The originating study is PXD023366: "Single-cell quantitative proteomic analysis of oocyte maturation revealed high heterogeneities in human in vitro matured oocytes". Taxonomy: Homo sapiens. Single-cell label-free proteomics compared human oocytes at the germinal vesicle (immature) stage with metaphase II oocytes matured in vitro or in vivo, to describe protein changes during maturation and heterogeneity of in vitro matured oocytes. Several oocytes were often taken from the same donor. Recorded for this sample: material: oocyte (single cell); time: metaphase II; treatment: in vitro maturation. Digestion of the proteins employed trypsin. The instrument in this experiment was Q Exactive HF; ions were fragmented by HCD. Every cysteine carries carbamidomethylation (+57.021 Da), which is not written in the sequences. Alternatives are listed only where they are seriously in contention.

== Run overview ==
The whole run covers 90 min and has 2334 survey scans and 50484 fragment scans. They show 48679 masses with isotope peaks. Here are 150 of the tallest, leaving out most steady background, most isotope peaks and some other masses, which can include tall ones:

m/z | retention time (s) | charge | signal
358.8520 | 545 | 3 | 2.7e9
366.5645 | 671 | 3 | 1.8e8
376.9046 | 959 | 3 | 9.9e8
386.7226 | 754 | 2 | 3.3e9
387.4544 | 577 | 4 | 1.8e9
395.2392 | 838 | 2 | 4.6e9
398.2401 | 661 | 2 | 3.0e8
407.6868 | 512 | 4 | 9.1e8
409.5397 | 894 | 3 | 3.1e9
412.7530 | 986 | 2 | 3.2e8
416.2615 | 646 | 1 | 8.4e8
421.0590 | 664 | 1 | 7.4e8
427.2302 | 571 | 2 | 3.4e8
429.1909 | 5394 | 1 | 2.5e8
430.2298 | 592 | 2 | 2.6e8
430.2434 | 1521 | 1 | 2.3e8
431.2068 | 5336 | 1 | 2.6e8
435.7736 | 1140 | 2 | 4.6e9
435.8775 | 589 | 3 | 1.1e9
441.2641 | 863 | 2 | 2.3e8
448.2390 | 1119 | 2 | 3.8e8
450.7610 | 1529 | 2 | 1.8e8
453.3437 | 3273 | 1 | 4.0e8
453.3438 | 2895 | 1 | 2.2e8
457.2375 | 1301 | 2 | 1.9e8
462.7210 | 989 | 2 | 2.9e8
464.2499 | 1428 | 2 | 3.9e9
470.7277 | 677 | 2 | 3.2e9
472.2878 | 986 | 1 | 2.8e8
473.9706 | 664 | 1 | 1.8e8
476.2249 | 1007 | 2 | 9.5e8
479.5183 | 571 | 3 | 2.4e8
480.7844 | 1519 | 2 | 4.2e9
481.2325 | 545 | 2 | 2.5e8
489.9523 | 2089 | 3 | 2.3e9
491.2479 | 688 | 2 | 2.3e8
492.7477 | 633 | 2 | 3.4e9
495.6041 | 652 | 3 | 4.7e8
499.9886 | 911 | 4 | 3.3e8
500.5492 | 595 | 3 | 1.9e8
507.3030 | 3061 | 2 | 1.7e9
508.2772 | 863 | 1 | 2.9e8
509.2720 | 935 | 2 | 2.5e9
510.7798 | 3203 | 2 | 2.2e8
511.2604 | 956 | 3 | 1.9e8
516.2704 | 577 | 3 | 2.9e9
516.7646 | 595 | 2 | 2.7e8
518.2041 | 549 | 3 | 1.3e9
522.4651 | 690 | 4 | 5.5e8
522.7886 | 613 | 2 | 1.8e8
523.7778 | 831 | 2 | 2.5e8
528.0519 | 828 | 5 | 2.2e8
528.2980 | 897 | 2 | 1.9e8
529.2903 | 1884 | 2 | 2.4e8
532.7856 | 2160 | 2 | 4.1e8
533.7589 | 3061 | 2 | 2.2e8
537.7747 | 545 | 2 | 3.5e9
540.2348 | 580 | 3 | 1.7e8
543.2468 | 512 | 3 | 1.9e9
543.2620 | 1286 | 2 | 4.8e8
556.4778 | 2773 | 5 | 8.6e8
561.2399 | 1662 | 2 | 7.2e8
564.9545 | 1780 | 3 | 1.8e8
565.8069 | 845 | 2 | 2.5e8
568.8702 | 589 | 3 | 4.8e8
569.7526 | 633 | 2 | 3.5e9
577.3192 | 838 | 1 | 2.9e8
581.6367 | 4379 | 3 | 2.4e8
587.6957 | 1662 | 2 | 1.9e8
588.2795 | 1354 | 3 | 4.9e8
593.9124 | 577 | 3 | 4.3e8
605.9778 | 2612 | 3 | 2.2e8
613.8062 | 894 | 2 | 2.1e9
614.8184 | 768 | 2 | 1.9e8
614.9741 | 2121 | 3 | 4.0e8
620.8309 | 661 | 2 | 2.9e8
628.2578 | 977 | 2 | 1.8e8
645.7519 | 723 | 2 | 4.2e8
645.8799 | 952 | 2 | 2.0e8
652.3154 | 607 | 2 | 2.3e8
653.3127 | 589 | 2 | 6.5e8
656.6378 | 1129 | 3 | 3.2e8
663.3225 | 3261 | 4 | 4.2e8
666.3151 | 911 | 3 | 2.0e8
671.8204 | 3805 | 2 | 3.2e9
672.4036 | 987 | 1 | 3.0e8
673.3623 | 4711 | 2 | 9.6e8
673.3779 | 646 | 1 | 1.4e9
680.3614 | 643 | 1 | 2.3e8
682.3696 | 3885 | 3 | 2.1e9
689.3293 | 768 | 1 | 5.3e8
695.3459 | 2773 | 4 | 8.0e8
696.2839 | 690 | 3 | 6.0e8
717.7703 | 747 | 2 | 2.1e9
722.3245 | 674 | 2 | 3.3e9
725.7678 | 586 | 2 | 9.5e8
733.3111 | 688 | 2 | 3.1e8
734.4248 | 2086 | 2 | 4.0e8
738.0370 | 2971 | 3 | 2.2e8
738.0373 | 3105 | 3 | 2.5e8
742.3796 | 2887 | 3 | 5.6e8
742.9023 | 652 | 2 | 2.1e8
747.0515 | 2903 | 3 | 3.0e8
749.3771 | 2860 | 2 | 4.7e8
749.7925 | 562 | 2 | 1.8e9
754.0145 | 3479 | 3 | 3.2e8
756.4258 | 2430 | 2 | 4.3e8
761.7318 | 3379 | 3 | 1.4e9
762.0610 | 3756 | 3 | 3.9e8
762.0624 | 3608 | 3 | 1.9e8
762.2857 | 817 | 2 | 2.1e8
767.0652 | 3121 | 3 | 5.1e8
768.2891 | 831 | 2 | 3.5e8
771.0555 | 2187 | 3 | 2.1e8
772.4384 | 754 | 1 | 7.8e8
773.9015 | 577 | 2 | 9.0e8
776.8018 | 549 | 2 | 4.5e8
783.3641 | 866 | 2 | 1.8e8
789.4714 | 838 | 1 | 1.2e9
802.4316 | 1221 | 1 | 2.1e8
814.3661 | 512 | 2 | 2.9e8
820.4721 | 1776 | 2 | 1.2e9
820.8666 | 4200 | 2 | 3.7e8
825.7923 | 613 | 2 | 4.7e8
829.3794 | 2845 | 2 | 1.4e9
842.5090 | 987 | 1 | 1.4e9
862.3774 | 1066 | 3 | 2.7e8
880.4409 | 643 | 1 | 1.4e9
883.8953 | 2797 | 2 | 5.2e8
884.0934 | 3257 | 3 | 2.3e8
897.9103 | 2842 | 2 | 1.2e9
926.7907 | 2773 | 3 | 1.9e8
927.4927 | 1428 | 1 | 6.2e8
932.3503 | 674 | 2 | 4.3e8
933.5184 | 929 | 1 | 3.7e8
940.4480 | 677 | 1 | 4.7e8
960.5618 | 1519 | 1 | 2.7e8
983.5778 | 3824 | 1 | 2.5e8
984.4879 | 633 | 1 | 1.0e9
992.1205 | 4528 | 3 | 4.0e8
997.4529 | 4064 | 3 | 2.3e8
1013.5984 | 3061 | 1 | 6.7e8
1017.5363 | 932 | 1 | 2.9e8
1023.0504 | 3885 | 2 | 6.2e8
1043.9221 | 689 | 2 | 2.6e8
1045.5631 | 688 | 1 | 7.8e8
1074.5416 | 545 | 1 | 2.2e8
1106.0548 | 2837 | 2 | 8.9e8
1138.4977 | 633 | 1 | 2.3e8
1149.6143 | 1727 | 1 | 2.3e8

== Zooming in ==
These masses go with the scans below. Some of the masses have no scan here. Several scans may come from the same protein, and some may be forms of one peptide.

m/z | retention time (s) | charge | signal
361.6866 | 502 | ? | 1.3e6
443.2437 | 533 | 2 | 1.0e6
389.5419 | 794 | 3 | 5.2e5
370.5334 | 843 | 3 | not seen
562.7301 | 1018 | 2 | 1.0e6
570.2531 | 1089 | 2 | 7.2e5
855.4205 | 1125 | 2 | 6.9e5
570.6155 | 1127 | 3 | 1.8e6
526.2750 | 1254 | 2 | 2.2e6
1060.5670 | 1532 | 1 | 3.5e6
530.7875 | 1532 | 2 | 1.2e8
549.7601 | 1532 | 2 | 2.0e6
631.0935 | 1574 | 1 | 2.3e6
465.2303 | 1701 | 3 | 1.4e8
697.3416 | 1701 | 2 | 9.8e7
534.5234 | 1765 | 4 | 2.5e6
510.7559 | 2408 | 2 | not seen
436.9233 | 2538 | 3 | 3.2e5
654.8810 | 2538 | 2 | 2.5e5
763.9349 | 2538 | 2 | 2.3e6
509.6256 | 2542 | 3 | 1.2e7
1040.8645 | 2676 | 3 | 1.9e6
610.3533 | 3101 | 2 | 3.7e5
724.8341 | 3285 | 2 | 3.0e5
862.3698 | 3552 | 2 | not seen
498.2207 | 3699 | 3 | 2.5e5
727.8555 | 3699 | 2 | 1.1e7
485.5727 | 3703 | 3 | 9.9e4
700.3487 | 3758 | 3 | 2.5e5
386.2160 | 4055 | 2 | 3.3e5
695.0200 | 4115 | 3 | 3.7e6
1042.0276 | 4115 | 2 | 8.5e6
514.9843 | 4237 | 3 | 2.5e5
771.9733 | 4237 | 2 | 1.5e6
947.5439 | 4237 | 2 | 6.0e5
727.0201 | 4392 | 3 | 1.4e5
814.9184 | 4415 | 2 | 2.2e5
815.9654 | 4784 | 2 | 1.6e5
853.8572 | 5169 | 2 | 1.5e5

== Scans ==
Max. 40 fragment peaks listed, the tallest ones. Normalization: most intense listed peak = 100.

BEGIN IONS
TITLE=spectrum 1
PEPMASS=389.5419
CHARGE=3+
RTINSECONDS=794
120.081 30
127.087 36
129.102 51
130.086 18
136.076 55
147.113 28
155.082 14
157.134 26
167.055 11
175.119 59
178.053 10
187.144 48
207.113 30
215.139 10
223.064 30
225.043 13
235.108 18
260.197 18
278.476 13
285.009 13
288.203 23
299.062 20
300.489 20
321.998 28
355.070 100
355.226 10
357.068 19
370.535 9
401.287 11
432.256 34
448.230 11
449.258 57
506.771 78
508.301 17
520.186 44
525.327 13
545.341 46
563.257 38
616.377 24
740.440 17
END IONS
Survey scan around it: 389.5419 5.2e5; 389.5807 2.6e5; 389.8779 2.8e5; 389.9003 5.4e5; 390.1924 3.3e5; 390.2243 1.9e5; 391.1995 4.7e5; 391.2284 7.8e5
What each peak is:
175.119: y1
525.327: y4
355.226: y6^2+
449.258: y8^2+
506.771: y9^2+
370.535: y10^3+
155.082: b2
448.230: b9^2+
508.301: y4-17
127.087: a2
Rank 1: GPDGMALPRPR
Reliability: 0.99
Protein: Major vault protein (MVP, Q14764)

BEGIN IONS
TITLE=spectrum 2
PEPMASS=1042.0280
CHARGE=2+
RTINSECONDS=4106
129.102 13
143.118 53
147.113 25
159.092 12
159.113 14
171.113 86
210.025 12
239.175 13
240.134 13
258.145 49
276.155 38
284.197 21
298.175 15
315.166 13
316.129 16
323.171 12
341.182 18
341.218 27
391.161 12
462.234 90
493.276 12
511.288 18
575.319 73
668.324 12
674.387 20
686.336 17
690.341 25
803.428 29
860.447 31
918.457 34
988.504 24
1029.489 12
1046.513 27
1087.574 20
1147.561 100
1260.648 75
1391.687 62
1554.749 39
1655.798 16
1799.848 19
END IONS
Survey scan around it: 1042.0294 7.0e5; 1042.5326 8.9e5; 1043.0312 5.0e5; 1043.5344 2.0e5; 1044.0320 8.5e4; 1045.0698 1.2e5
What each peak is:
147.113: y1
276.155: y2
462.234: y3
575.319: y4
674.387: y5
803.428: y6
918.457: y7
1046.513: y8
1147.561: y9
1260.648: y10
1391.687: y11
1554.749: y12
1655.798: y13
1799.848: y15
171.113: b2
284.197: b3
341.218: b4
129.102: y1-18
258.145: y2-18
1029.489: y8-17
511.288: b6-18
143.118: a2
316.129: WE internal
159.092: imm(W)
Rank 1: AVIGSTYMLTQDEVLWEK
Reliability: 0.99
Protein: Major vault protein (MVP, Q14764)

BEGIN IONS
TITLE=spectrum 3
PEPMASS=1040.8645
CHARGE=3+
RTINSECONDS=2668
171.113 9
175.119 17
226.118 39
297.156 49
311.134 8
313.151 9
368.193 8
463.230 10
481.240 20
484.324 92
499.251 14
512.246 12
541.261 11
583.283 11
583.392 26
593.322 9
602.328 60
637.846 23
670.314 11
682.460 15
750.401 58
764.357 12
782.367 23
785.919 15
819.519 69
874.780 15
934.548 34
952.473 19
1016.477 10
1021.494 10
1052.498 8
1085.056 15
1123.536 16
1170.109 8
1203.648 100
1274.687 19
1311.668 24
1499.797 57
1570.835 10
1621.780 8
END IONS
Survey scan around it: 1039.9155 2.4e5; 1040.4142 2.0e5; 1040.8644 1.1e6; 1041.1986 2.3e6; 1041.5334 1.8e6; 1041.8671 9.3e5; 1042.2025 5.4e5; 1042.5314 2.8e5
What each peak is:
175.119: y1
484.324: y4
583.392: y5
682.460: y6
819.519: y7
934.548: y8
1203.648: y11
602.328: y11^2+
1274.687: y12
637.846: y12^2+
1499.797: y14
750.401: y14^2+
1570.835: y15
785.919: y15^2+
1085.056: y21^2+
1170.109: y23^2+
1311.668: y26^2+
171.113: b2
499.251: b6
782.367: b9
952.473: b11
1621.780: b18
593.322: y11-18^2+
297.156: b4-18
481.240: b6-18
764.357: b9-18
1021.494: b12-18
226.118: PQ internal
313.151: SPQ internal
368.193: AQAP internal
512.246: PQSAQ internal
541.261: PGEGIS internal
583.283: PQSAQA internal
Rank 1: VASGPSPGEGISPQSAQAPQAPGDN[Deamidated]HVVPVLR
Reliability: 0.90
Protein: Major vault protein (MVP, Q14764)

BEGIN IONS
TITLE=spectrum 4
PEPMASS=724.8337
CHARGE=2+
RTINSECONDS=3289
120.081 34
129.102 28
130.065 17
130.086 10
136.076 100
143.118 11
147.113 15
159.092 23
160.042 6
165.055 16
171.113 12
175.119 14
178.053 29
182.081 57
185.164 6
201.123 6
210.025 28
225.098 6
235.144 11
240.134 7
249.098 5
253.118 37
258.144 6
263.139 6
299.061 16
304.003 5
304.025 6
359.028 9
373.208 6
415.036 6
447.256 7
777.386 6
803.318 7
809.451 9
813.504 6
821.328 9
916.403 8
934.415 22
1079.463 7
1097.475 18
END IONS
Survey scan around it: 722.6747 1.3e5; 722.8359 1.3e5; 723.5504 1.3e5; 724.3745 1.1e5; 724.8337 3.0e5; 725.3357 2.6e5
What each peak is:
182.081: y1
253.118: y2
258.144: b2
821.328: b7
934.415: b8
1097.475: b9
240.134: b2-18
803.318: b7-18
916.403: b8-18
1079.463: b9-18
143.118: VA-28 internal
171.113: VA internal
235.144: YV-28 internal
263.139: YV internal
447.256: LYVA internal
120.081: imm(F)
136.076: imm(Y)
Rank 1: EKDEDGFLYVAY
Reliability: 0.99
Protein: Gamma-aminobutyric acid receptor-associated protein-like 2 (GABARAPL2, P60520)

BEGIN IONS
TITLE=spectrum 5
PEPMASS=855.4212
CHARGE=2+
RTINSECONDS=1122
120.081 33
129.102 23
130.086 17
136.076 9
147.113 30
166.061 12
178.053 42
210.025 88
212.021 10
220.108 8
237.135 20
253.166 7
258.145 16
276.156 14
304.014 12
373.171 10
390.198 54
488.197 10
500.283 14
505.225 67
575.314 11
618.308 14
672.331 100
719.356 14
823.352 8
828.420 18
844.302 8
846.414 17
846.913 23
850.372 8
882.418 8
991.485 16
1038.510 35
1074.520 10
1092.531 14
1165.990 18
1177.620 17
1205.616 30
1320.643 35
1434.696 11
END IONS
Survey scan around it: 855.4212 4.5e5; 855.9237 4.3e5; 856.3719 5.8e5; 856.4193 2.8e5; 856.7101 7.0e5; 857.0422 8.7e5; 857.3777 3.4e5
What each peak is:
147.113: y1
276.156: y2
390.198: y3
505.225: y4
618.308: y5
719.356: y6
882.418: y7
1038.510: y9
500.283: b4
672.331: b6
828.420: b8
991.485: b9
1092.531: b10
1205.616: b11
1320.643: b12
1434.696: b13
129.102: y1-18
130.086: y1-17
258.145: y2-18
373.171: y3-17
488.197: y4-17
253.166: b2-17
1074.520: b10-18
1177.620: a11
846.414: parent-18^2+
846.913: parent-17^2+
136.076: imm(Y)
Rank 1: LRTEGDGVYTLN[Deamidated]NEK
Reliability: 0.99
Protein: Haptoglobin (HP, P00738)

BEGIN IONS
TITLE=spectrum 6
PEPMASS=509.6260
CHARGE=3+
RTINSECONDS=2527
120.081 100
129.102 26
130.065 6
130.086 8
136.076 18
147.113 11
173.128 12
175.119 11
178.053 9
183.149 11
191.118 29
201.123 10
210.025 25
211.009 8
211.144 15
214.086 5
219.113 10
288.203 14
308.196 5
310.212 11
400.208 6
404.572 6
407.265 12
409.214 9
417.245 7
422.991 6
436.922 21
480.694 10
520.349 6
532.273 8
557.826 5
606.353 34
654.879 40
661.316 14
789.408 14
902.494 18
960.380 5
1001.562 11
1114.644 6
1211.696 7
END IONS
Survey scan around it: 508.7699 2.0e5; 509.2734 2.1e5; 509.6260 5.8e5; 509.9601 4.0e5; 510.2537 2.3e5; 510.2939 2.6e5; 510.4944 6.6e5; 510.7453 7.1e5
What each peak is:
175.119: y1
288.203: y2
417.245: y3
532.273: y4
661.316: y5
789.408: y6
902.494: y7
1001.562: y8
1114.644: y9
557.826: y9^2+
1211.696: y10
606.353: y10^2+
404.572: y10^3+
654.879: y11^2+
436.922: y11^3+
219.113: b2
191.118: a2
183.149: PL-28 internal
211.144: PL internal
308.196: PPL internal
310.212: PLV internal
407.265: PPLV internal
520.349: PPLVI internal
120.081: imm(F)
Rank 1: FAPPLVIKEDELR
Reliability: 0.99
Protein: Ornithine aminotransferase, mitochondrial (OAT, P04181)

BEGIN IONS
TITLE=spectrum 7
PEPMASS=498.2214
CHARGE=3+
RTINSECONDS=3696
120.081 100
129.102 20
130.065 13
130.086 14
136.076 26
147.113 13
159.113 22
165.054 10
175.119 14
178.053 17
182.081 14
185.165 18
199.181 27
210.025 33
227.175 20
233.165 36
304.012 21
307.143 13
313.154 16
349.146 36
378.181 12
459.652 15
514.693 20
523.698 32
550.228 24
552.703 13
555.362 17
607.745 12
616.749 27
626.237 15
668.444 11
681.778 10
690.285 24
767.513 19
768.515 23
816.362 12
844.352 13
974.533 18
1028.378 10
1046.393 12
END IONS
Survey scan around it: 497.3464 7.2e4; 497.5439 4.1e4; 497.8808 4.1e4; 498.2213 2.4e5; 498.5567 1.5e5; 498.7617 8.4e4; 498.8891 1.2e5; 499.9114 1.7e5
What each peak is:
147.113: y1
307.143: y2
378.181: y3
550.228: y5
1046.393: y9
523.698: y9^2+
616.749: y11^2+
690.285: y12^2+
844.352: b7
129.102: y1-18
130.086: y1-17
1028.378: y9-18
514.693: y9-18^2+
607.745: y11-18^2+
233.165: a2
816.362: a7
120.081: imm(F)
Rank 1: LFSVPDFVGDACK with a calcium ion in place of two protons (+37.947 Da); the site is not settled
Reliability: 0.90
Protein: Major vault protein (MVP, Q14764)

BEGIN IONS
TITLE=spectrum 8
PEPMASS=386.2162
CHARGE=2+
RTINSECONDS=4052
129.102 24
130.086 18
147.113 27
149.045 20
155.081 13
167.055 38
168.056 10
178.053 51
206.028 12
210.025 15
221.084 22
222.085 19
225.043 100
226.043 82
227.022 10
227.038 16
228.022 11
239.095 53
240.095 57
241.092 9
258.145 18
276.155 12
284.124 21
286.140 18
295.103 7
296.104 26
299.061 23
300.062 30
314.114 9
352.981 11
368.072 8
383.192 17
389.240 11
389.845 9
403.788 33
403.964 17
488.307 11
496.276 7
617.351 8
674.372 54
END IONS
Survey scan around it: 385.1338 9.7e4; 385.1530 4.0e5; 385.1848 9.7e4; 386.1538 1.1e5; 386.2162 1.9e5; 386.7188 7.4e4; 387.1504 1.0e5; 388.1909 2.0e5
What each peak is:
147.113: y1
276.155: y2
389.240: y3
488.307: y4
617.351: y5
674.372: y6
155.081: b2
284.124: b3
383.192: b4
496.276: b5
129.102: y1-18
130.086: y1-17
258.145: y2-18
286.140: GEV internal
Rank 1: PGEVLEK
Reliability: 0.99
Protein: Major vault protein (MVP, Q14764)

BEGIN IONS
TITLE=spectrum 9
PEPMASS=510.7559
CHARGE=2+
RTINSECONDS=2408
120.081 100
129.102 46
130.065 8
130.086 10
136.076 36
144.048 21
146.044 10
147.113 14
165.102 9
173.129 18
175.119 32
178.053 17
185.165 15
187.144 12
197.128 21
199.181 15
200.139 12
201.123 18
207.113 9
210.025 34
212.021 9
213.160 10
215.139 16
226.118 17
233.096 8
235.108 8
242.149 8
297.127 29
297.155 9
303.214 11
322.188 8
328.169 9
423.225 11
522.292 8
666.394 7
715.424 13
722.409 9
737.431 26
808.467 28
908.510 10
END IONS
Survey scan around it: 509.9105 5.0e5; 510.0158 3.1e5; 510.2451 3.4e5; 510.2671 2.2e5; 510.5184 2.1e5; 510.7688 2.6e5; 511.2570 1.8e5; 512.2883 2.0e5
What each peak is: nothing assigned
Rank 1: none found

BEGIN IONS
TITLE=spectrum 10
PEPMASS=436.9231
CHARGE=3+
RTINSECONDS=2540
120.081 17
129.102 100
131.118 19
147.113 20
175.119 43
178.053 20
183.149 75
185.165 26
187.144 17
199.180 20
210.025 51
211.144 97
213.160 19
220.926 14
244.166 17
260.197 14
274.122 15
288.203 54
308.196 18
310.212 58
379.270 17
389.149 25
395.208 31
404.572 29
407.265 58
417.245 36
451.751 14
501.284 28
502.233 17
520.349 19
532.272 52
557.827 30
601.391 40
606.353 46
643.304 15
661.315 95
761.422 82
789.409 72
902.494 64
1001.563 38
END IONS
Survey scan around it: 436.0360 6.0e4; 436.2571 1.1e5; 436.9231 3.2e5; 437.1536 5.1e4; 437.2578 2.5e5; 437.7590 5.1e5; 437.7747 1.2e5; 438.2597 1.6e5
Against scan 6, the neutral mass is about 218.11 Da lighter. The peaks in common include scan 6's y4, y5, y6, y7, y8, y9^2+, y10^2+ and y10^3+.
What each peak is:
175.119: y1
288.203: y2
417.245: y3
532.272: y4
661.315: y5
789.409: y6
395.208: y6^2+
902.494: y7
451.751: y7^2+
1001.563: y8
501.284: y8^2+
557.827: y9^2+
606.353: y10^2+
404.572: y10^3+
308.196: b3
407.265: b4
520.349: b5
643.304: y5-18
379.270: a4
183.149: PL-28 internal
185.165: LV-28 internal
211.144: PL internal
213.160: LV internal
310.212: PLV internal
Rank 1: PPLVIKEDELR
Reliability: 0.99
Protein: Ornithine aminotransferase, mitochondrial (OAT, P04181)

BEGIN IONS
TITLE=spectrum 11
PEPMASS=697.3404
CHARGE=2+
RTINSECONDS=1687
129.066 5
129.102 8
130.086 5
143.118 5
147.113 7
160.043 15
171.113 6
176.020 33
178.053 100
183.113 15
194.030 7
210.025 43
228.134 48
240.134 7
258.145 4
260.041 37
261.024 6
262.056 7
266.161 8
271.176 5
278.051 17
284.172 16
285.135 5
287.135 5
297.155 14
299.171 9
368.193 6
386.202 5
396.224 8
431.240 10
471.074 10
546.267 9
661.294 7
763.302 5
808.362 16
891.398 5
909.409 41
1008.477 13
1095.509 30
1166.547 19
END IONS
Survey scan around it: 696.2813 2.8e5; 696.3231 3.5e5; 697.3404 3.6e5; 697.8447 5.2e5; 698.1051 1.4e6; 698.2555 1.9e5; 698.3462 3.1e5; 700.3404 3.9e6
What each peak is:
147.113: y1
284.172: y2
431.240: y3
546.267: y4
661.294: y5
808.362: y6
909.409: y7
1008.477: y8
1095.509: y9
1166.547: y10
129.066: b2
228.134: b3
299.171: b4
386.202: b5
129.102: y1-18
130.086: y1-17
266.161: y2-18
891.398: y7-18
368.193: b5-18
271.176: a4
143.118: AV-28 internal
171.113: AV internal
240.134: VAS-18 internal
258.145: VAS internal
285.135: FH internal
Rank 1: GAVASVTFDDFHK
Reliability: 0.99
Protein: Major vault protein (MVP, Q14764)

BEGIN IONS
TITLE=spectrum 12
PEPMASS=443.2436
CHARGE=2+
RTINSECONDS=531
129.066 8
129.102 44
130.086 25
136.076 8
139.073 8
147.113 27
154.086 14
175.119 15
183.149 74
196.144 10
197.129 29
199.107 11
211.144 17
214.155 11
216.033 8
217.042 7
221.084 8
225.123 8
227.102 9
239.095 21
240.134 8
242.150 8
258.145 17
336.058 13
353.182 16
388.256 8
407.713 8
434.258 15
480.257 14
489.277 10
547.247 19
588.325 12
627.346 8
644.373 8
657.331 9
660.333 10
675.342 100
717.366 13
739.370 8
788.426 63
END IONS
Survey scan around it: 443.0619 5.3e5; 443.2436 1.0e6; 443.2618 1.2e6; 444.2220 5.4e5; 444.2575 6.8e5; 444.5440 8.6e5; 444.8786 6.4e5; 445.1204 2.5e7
What each peak is:
147.113: y1
489.277: y4
675.342: y6
788.426: y7
211.144: b2
739.370: b7
129.102: y1-18
130.086: y1-17
258.145: y2-18
657.331: y6-18
183.149: a2
Rank 1: PLADRGEK
Reliability: 0.95
Protein: Major vault protein (MVP, Q14764)

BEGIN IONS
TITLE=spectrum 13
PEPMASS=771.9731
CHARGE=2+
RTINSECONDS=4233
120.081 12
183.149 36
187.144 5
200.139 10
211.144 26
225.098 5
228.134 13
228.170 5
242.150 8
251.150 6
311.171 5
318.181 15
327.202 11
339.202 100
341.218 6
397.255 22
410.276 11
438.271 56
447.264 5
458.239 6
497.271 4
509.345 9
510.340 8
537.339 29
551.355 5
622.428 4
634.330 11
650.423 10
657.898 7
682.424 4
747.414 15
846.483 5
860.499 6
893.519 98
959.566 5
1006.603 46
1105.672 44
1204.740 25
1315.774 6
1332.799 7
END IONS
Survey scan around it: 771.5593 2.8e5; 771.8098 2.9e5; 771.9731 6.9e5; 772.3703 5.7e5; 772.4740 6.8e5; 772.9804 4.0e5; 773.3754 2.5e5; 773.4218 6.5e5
What each peak is:
397.255: y3
510.340: y4
682.424: y6
893.519: y8
447.264: y8^2+
1006.603: y9
1105.672: y10
1204.740: y11
1332.799: y12
211.144: b2
339.202: b3
438.271: b4
537.339: b5
650.423: b6
1315.774: y12-17
657.898: y12-18^2+
183.149: a2
410.276: a4
509.345: a5
622.428: a6
200.139: QV-28 internal
228.134: QV internal
242.150: LQ internal
251.150: LH internal
327.202: QVV internal
341.218: LQV internal
497.271: PNTAL internal
634.330: PNTALH internal
Rank 1: PLQVVLPNTALHLK
Reliability: 0.99
Protein: Major vault protein (MVP, Q14764)

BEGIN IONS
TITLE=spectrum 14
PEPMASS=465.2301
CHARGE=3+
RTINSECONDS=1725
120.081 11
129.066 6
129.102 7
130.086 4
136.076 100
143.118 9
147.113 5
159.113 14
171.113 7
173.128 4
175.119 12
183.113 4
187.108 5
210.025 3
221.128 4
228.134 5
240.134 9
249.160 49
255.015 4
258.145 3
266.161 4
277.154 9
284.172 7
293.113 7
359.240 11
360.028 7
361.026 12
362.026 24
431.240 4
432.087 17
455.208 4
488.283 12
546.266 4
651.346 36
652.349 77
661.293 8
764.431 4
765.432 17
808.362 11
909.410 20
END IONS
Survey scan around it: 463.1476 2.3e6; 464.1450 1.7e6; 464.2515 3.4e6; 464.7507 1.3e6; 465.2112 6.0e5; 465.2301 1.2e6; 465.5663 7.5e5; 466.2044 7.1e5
The same neutral mass as scan 11, in a different charge state. Recurring here: that scan's b3, y1, y2, y3, y4, y5, y6 and y7.
What each peak is:
147.113: y1
284.172: y2
431.240: y3
546.266: y4
661.293: y5
808.362: y6
909.410: y7
455.208: y7^2+
129.066: b2
228.134: b3
129.102: y1-18
130.086: y1-17
266.161: y2-18
120.081: imm(F)
Rank 1: GAVASVTFDDFHK
Reliability: 0.99
Protein: Major vault protein (MVP, Q14764)
Looks chimeric with: YLYEIAR, 2+, precursor 464.25. Ions: y1 175.119, b2 277.154, y3 359.240, y4 488.283, y5 651.346, y6 764.431

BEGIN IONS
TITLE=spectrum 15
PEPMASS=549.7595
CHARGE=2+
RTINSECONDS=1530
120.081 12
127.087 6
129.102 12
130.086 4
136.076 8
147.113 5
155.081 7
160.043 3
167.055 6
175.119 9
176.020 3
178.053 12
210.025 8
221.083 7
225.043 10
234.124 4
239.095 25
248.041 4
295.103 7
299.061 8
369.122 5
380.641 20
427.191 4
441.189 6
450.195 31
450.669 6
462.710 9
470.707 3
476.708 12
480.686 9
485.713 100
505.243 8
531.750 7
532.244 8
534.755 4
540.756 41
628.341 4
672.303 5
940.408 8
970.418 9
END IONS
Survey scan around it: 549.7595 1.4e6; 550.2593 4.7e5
What each peak is: nothing assigned
Rank 1: unassigned

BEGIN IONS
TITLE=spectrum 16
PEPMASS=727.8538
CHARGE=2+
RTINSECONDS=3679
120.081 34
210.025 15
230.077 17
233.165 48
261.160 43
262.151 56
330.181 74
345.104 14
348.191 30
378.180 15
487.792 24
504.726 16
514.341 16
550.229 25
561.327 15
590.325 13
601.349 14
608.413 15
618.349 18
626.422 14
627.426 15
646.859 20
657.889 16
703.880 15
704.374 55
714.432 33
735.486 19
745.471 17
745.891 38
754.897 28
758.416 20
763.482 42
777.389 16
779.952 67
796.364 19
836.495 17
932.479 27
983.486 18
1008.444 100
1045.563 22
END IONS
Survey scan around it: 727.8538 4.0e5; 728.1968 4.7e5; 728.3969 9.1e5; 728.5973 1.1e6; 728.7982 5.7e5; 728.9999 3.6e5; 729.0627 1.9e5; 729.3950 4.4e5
Relative to scan 7, this peptide measures about 37.95 Da lighter. Recurring here: that scan's y3 and y5. Moved by the same mass, divided by the ion's charge: scan 7's y9 to 1008.444, y9^2+ to 504.726.
What each peak is:
378.180: y3
550.229: y5
796.364: y7
1008.444: y9
504.726: y9^2+
261.160: b2
348.191: b3
330.181: b3-18
233.165: a2
120.081: imm(F)
Rank 1: LFSVPDFVGDACK
Reliability: 0.99
Protein: Major vault protein (MVP, Q14764)

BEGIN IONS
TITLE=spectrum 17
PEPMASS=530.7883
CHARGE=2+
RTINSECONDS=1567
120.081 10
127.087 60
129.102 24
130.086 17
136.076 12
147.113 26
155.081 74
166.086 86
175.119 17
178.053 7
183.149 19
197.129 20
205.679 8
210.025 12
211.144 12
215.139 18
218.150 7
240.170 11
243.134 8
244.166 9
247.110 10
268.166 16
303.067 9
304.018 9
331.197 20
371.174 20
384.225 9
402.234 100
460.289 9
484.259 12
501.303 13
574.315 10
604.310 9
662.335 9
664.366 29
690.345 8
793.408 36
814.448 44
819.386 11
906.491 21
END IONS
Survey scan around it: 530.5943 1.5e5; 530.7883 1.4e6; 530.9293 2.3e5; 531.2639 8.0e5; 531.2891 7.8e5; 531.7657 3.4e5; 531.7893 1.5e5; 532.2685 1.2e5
What each peak is:
147.113: y1
218.150: y2
402.234: y4
501.303: y5
664.366: y6
793.408: y7
906.491: y8
155.081: b2
268.166: b3
129.102: y1-18
130.086: y1-17
384.225: y4-18
127.087: a2
240.170: a3
183.149: PL-28 internal
197.129: VP internal
211.144: PL internal
215.139: LE-28 internal
243.134: LE internal
136.076: imm(Y)
Rank 1: GPLEYVPSAK
Reliability: 0.99
Protein: Major vault protein (MVP, Q14764)

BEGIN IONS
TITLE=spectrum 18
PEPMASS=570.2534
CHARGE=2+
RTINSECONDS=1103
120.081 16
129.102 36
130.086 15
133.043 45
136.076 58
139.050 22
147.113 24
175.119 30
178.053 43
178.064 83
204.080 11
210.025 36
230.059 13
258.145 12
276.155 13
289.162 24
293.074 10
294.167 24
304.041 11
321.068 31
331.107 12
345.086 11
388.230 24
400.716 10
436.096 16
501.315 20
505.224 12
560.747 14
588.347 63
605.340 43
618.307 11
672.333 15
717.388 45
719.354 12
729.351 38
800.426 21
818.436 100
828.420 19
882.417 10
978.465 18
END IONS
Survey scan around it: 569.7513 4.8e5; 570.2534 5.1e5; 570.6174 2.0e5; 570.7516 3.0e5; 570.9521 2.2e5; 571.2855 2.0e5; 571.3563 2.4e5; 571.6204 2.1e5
What each peak is:
175.119: y1
289.162: y2
388.230: y3
501.315: y4
588.347: y5
717.388: y6
818.436: y7
978.465: y8
321.068: b2
800.426: y7-18
400.716: y7-18^2+
133.043: a1
293.074: a2
560.747: parent-18^2+
Rank 1: CCTESLVNR picked at isotope +1
Reliability: 0.90
Protein: Albumin (ALB, P02768)

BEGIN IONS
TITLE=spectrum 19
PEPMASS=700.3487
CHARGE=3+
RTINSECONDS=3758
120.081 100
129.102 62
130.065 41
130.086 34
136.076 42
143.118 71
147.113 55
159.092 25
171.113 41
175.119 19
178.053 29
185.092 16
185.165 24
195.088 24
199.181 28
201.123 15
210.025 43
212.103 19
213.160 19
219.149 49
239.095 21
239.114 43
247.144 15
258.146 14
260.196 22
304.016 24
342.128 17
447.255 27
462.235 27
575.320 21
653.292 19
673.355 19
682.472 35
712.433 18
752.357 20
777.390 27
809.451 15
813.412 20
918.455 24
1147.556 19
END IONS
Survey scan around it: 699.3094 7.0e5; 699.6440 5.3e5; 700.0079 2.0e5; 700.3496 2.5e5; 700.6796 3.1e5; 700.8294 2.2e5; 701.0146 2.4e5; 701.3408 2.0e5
Against scan 2, this peptide measures about 15.98 Da heavier. Recurring here: scan 2's b2, y1, y3, y4, y7 and y9.
What each peak is:
147.113: y1
462.235: y3
575.320: y4
918.455: y7
1147.556: y9
171.113: b2
129.102: y1-18
130.086: y1-17
258.146: y2-18
143.118: a2
136.076: imm(Y)
159.092: imm(W)
Rank 1: AVIGSTYM[Oxidation]LTQDEVLWEK
Reliability: 0.90
Protein: Major vault protein (MVP, Q14764)

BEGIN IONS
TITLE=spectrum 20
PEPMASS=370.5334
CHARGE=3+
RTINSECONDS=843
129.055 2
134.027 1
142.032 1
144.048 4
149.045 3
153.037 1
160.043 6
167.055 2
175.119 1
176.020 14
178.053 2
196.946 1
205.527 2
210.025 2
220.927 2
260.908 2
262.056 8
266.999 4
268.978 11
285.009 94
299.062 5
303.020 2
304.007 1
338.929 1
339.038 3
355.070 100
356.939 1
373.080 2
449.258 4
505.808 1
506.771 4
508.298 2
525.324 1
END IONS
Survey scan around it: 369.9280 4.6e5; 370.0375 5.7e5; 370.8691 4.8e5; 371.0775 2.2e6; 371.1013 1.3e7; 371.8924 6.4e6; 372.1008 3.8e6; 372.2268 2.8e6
Against scan 1, the neutral mass is about 57.03 Da lighter. The peaks in common include that scan's y1, y4, y8^2+ and y9^2+.
What each peak is:
175.119: y1
525.324: y4
449.258: y8^2+
506.771: y9^2+
508.298: y4-17
Rank 1: PDGMALPRPR
Reliability: 0.60
Protein: Major vault protein (MVP, Q14764), if the peptide is right

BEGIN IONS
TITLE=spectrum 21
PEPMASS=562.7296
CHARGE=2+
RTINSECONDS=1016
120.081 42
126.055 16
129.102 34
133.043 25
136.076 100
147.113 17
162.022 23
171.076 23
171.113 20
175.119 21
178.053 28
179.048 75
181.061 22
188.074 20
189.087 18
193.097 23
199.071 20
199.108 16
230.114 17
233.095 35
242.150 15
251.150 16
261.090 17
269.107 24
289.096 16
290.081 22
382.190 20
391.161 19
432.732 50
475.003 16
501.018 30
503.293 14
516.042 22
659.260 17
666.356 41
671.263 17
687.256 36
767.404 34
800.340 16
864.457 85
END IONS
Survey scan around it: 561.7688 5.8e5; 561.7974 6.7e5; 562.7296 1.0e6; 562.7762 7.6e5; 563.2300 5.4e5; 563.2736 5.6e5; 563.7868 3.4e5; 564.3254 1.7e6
What each peak is:
179.048: y1
289.096: y2-18
290.081: y2-17
671.263: y5-17
199.071: b2-18
687.256: b6-18
800.340: b7-18
189.087: a2
382.190: MHI internal
133.043: imm(C(cam))
136.076: imm(Y)
Rank 1: ESGYMHIQC
Reliability: 0.60
Protein: Epoxide hydrolase 1 (EPHX1, P07099), if the peptide is right

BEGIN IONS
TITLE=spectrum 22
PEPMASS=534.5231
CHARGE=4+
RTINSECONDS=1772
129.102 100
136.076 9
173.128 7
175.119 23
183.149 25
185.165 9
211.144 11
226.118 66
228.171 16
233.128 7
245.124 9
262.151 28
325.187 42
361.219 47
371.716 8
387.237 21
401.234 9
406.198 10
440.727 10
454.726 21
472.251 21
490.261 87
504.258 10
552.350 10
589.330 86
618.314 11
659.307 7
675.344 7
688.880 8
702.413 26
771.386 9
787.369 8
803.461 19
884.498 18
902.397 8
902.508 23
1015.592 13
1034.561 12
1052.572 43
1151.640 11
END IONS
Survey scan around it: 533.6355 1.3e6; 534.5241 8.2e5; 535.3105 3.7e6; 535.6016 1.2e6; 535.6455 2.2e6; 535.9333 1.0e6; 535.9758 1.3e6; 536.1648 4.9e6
What each peak is:
175.119: y1
262.151: y2
361.219: y3
659.307: y6
787.369: y7
902.397: y8
211.144: b2
771.386: b6
245.124: y2-17
183.149: a2
136.076: imm(Y)
Rank 1: IPPYHYIHVLDQNSN[Ammonia-loss]VSR
Reliability: 0.20
Also possible: IPPYHYIHVLDQN[Ammonia-loss]SNVSR (0.15)
Positional isomers that this scan does not fully resolve.
Protein: Major vault protein (MVP, Q14764), if the peptide is right

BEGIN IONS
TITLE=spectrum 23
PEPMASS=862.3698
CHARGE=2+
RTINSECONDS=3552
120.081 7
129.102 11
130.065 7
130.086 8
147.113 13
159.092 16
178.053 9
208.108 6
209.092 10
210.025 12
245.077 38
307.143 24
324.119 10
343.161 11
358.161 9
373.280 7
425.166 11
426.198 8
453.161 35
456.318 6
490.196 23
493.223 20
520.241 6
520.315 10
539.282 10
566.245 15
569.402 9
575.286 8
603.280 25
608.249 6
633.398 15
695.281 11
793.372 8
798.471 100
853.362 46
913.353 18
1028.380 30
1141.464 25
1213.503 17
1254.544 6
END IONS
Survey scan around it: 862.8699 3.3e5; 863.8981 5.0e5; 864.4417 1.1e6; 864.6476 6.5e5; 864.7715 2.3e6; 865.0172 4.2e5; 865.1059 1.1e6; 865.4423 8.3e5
What each peak is:
147.113: y1
307.143: y2
493.223: y3
608.249: y4
695.281: y5
913.353: y7
1028.380: y8
1141.464: y9
1254.544: y10
129.102: y1-18
130.086: y1-17
208.108: b2-18
209.092: b2-17
324.119: b3-17
453.161: b4-17
566.245: b5-17
793.372: b7-18
1213.503: b11-18
853.362: parent-18^2+
245.077: DE internal
358.161: DEL internal
159.092: imm(W)
Rank 1: QPDELLDSMSDWCK
Reliability: 0.99
Protein: Oligoribonuclease, mitochondrial (REXO2, Q9Y3B8)

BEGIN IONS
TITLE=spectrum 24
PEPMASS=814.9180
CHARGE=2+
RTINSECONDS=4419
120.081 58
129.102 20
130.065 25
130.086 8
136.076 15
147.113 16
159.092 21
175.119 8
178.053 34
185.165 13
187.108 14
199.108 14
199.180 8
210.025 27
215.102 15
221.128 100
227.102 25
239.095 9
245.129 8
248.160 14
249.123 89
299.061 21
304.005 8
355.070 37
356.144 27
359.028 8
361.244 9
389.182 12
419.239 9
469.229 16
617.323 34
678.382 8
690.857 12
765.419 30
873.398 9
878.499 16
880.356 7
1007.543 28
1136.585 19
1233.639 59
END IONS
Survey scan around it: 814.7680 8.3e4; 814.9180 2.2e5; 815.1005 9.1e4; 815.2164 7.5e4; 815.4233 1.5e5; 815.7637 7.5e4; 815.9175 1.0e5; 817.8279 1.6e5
What each peak is:
147.113: y1
248.160: y2
361.244: y3
678.382: y6
765.419: y7
878.499: y8
1007.543: y9
1136.585: y10
1233.639: y11
617.323: y11^2+
690.857: y12^2+
249.123: b2
129.102: y1-18
130.086: y1-17
221.128: a2
199.108: PE-28 internal
227.102: PE internal
245.129: FP internal
356.144: PEE internal
469.229: PEEI internal
120.081: imm(F)
Rank 1: TFFPEEISSMVLTK
Reliability: 0.99
Protein: Heat shock-related 70 kDa protein 2 (HSPA2, P54652)

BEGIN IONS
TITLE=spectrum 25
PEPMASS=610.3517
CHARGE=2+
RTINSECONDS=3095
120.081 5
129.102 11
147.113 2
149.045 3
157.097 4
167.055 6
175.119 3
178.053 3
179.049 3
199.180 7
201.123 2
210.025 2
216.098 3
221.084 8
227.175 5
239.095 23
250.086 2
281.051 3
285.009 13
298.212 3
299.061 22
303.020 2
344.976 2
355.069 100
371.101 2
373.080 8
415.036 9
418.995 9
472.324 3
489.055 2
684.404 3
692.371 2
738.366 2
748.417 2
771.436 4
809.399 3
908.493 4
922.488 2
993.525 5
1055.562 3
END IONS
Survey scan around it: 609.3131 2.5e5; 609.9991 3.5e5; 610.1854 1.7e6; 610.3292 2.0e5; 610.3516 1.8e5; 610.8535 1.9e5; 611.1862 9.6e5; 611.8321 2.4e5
What each peak is:
147.113: y1
738.366: y6
809.399: y7
922.488: y8
993.525: y9
227.175: b2
298.212: b3
129.102: y1-18
199.180: a2
120.081: imm(F)
Rank 1: ILALASFEVEK
Reliability: 0.90
Protein: Protein LZIC (LZIC, Q8WZA0)
Looks chimeric with: GVTSVSQIFHSPDLAIR, 3+, precursor 609.67. Ions: b2 157.097, y1 175.119, y4 472.324, y6 684.404, y7 771.436, y8 908.493, y9 1055.562

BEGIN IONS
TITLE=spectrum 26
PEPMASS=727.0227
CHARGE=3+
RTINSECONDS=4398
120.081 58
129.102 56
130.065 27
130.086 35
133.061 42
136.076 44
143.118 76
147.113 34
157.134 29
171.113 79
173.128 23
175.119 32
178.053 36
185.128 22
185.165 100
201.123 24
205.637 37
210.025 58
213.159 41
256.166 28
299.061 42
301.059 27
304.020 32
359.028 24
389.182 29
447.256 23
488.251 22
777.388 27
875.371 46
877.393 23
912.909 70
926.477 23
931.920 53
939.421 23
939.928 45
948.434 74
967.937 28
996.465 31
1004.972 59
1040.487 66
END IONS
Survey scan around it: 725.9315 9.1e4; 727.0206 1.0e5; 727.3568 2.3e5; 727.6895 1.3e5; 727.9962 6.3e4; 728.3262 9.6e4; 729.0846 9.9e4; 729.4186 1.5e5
What each peak is:
147.113: y1
877.393: y15^2+
912.909: y16^2+
948.434: y17^2+
1004.972: y18^2+
1040.487: y19^2+
171.113: b2
129.102: y1-18
130.086: y1-17
939.421: y17-18^2+
939.928: y17-17^2+
996.465: y18-17^2+
143.118: a2
256.166: AIA internal
Rank 1: VAIAALEVLEEENLAENADK with a potassium ion in place of a proton (+37.956 Da); the site is not settled
Reliability: 0.35
Protein: Ornithine aminotransferase, mitochondrial (OAT, P04181), if the peptide is right

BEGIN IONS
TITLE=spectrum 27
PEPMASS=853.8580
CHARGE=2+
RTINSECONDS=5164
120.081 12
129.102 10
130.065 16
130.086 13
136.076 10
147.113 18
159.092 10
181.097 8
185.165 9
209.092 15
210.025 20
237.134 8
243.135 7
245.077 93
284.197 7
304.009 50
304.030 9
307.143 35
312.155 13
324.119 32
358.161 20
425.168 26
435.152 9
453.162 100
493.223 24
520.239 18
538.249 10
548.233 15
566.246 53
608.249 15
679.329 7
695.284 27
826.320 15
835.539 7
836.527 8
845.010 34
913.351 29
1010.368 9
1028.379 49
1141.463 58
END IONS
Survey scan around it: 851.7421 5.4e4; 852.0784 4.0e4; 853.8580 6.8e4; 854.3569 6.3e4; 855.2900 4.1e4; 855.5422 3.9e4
Relative to scan 23, this peptide measures about 17.02 Da lighter. The peaks in common include that scan's y1, y2, y3, y4, y5, y7, y8 and y9.
What each peak is:
147.113: y1
307.143: y2
493.223: y3
608.249: y4
695.284: y5
826.320: y6
913.351: y7
1028.379: y8
1141.463: y9
209.092: b2
324.119: b3
453.162: b4
566.246: b5
679.329: b6
129.102: y1-18
130.086: y1-17
1010.368: y8-18
435.152: b4-18
548.233: b5-18
181.097: a2
425.168: a4
538.249: a5
243.135: EL internal
245.077: DE internal
358.161: DEL internal
159.092: imm(W)
Rank 1: [Gln->pyro-Glu]-QPDELLDSMSDWCK
Reliability: 0.99
Protein: Oligoribonuclease, mitochondrial (REXO2, Q9Y3B8)

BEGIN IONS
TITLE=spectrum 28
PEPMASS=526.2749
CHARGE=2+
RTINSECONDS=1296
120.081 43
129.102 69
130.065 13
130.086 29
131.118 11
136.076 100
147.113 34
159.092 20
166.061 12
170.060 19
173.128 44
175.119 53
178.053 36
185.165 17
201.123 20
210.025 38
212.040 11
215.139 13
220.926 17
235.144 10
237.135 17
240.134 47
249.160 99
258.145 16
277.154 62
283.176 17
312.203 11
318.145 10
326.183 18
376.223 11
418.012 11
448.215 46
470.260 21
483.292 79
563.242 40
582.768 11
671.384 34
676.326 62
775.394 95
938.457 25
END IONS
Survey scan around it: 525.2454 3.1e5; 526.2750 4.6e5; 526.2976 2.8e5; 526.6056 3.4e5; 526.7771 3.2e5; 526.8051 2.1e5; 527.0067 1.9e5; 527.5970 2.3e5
What each peak is:
175.119: y1
448.215: y4
563.242: y5
676.326: y6
775.394: y7
938.457: y8
277.154: b2
376.223: b3
249.160: a2
136.076: imm(Y)
Rank 1: IYVIDSADR
Reliability: 0.99
Protein: ADP-ribosylation factor-like protein 3 (ARL3, P36405)

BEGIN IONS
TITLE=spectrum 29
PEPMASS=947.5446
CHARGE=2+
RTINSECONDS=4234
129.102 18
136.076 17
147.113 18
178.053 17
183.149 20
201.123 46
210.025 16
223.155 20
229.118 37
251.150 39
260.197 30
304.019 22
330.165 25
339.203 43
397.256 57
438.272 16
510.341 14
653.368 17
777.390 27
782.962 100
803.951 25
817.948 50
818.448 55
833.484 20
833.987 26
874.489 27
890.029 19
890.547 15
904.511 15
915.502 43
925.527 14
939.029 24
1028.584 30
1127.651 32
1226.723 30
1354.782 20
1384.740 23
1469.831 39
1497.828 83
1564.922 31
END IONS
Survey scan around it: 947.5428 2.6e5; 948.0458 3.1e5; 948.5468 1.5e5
What each peak is: nothing assigned
Rank 1: no confident match

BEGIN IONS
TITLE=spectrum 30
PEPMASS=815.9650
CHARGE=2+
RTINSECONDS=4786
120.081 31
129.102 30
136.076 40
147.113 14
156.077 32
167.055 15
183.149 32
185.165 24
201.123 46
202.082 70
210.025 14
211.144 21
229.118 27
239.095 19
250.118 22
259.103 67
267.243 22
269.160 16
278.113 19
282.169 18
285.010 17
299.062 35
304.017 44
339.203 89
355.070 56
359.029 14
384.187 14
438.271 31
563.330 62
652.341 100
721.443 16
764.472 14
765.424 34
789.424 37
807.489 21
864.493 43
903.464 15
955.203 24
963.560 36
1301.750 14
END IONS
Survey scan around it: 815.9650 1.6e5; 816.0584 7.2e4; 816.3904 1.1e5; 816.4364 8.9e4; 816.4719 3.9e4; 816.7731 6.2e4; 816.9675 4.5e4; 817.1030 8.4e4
What each peak is:
156.077: y1
269.160: y2
652.341: y6
765.424: y7
864.493: y8
963.560: y9
1301.750: y12
229.118: b2
201.123: a2
339.203: PLQ internal
384.187: PNTA internal
438.271: PLQV internal
Rank 1: DITPLQVVLPNTALH
Reliability: 0.99
Protein: Major vault protein (MVP, Q14764)

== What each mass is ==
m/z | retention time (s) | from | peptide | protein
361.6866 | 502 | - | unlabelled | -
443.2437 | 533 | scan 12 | PLADRGEK | MVP
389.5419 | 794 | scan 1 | GPDGMALPRPR | MVP
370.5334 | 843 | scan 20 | PDGMALPRPR (uncertain) | MVP, if the peptide is right
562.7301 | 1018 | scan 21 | ESGYMHIQC (uncertain) | EPHX1, if the peptide is right
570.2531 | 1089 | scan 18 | CCTESLVNR picked at isotope +1 | ALB
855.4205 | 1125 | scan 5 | LRTEGDGVYTLN[Deamidated]NEK | HP
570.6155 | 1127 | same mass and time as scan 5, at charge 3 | LRTEGDGVYTLN[Deamidated]NEK | HP
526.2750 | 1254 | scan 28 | IYVIDSADR | ARL3
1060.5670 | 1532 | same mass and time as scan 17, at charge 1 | GPLEYVPSAK | MVP
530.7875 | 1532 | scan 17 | GPLEYVPSAK | MVP
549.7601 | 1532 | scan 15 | unlabelled | -
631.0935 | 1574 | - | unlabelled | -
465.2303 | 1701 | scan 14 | GAVASVTFDDFHK | MVP
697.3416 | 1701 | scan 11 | GAVASVTFDDFHK | MVP
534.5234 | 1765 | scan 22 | IPPYHYIHVLDQNSN[Ammonia-loss]VSR (only a guess) | MVP, if the peptide is right
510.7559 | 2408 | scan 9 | unlabelled | -
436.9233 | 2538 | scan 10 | PPLVIKEDELR | OAT
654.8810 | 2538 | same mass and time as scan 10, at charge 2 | PPLVIKEDELR | OAT
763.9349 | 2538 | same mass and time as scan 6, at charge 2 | FAPPLVIKEDELR | OAT
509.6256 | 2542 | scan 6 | FAPPLVIKEDELR | OAT
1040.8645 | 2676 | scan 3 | VASGPSPGEGISPQSAQAPQAPGDN[Deamidated]HVVPVLR | MVP
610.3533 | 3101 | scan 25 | ILALASFEVEK | LZIC
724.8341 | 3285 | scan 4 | EKDEDGFLYVAY | GABARAPL2
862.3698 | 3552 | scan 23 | QPDELLDSMSDWCK | REXO2
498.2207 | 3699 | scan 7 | LFSVPDFVGDACK and a calcium ion in place of two protons (+37.947 Da), position not fixed by the fragments | MVP
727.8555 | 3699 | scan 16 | LFSVPDFVGDACK | MVP
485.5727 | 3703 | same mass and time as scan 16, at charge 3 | LFSVPDFVGDACK | MVP
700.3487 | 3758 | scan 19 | AVIGSTYM[Oxidation]LTQDEVLWEK | MVP
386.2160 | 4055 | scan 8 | PGEVLEK | MVP
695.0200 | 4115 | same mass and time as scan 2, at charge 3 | AVIGSTYMLTQDEVLWEK | MVP
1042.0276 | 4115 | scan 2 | AVIGSTYMLTQDEVLWEK | MVP
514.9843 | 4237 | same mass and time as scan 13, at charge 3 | PLQVVLPNTALHLK | MVP
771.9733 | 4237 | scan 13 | PLQVVLPNTALHLK | MVP
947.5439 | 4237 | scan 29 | unlabelled | -
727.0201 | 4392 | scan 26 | VAIAALEVLEEENLAENADK plus a potassium ion in place of a proton (+37.956 Da), site not determined (only a guess) | OAT, if the peptide is right
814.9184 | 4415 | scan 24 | TFFPEEISSMVLTK | HSPA2
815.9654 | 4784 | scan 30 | DITPLQVVLPNTALH | MVP
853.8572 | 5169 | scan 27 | [Gln->pyro-Glu]-QPDELLDSMSDWCK | REXO2

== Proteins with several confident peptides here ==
- Scans 1, 2, 3, 7, 8, 11, 12, 13, 14, 16, 17, 19 and 30: 10 peptides of Major vault protein (MVP, Q14764). These scans cover residues 101-124, 361-370, 400-417, 433-440, 561-573, 581-593, 613-623 and 862-893 of its 893 residues. Scans 20 and 22 may belong here too.
- Scans 6 and 10: 2 peptides of Ornithine aminotransferase, mitochondrial (OAT, P04181). These scans cover residues 414-426 of its 439 residues. Scan 26 may belong here too.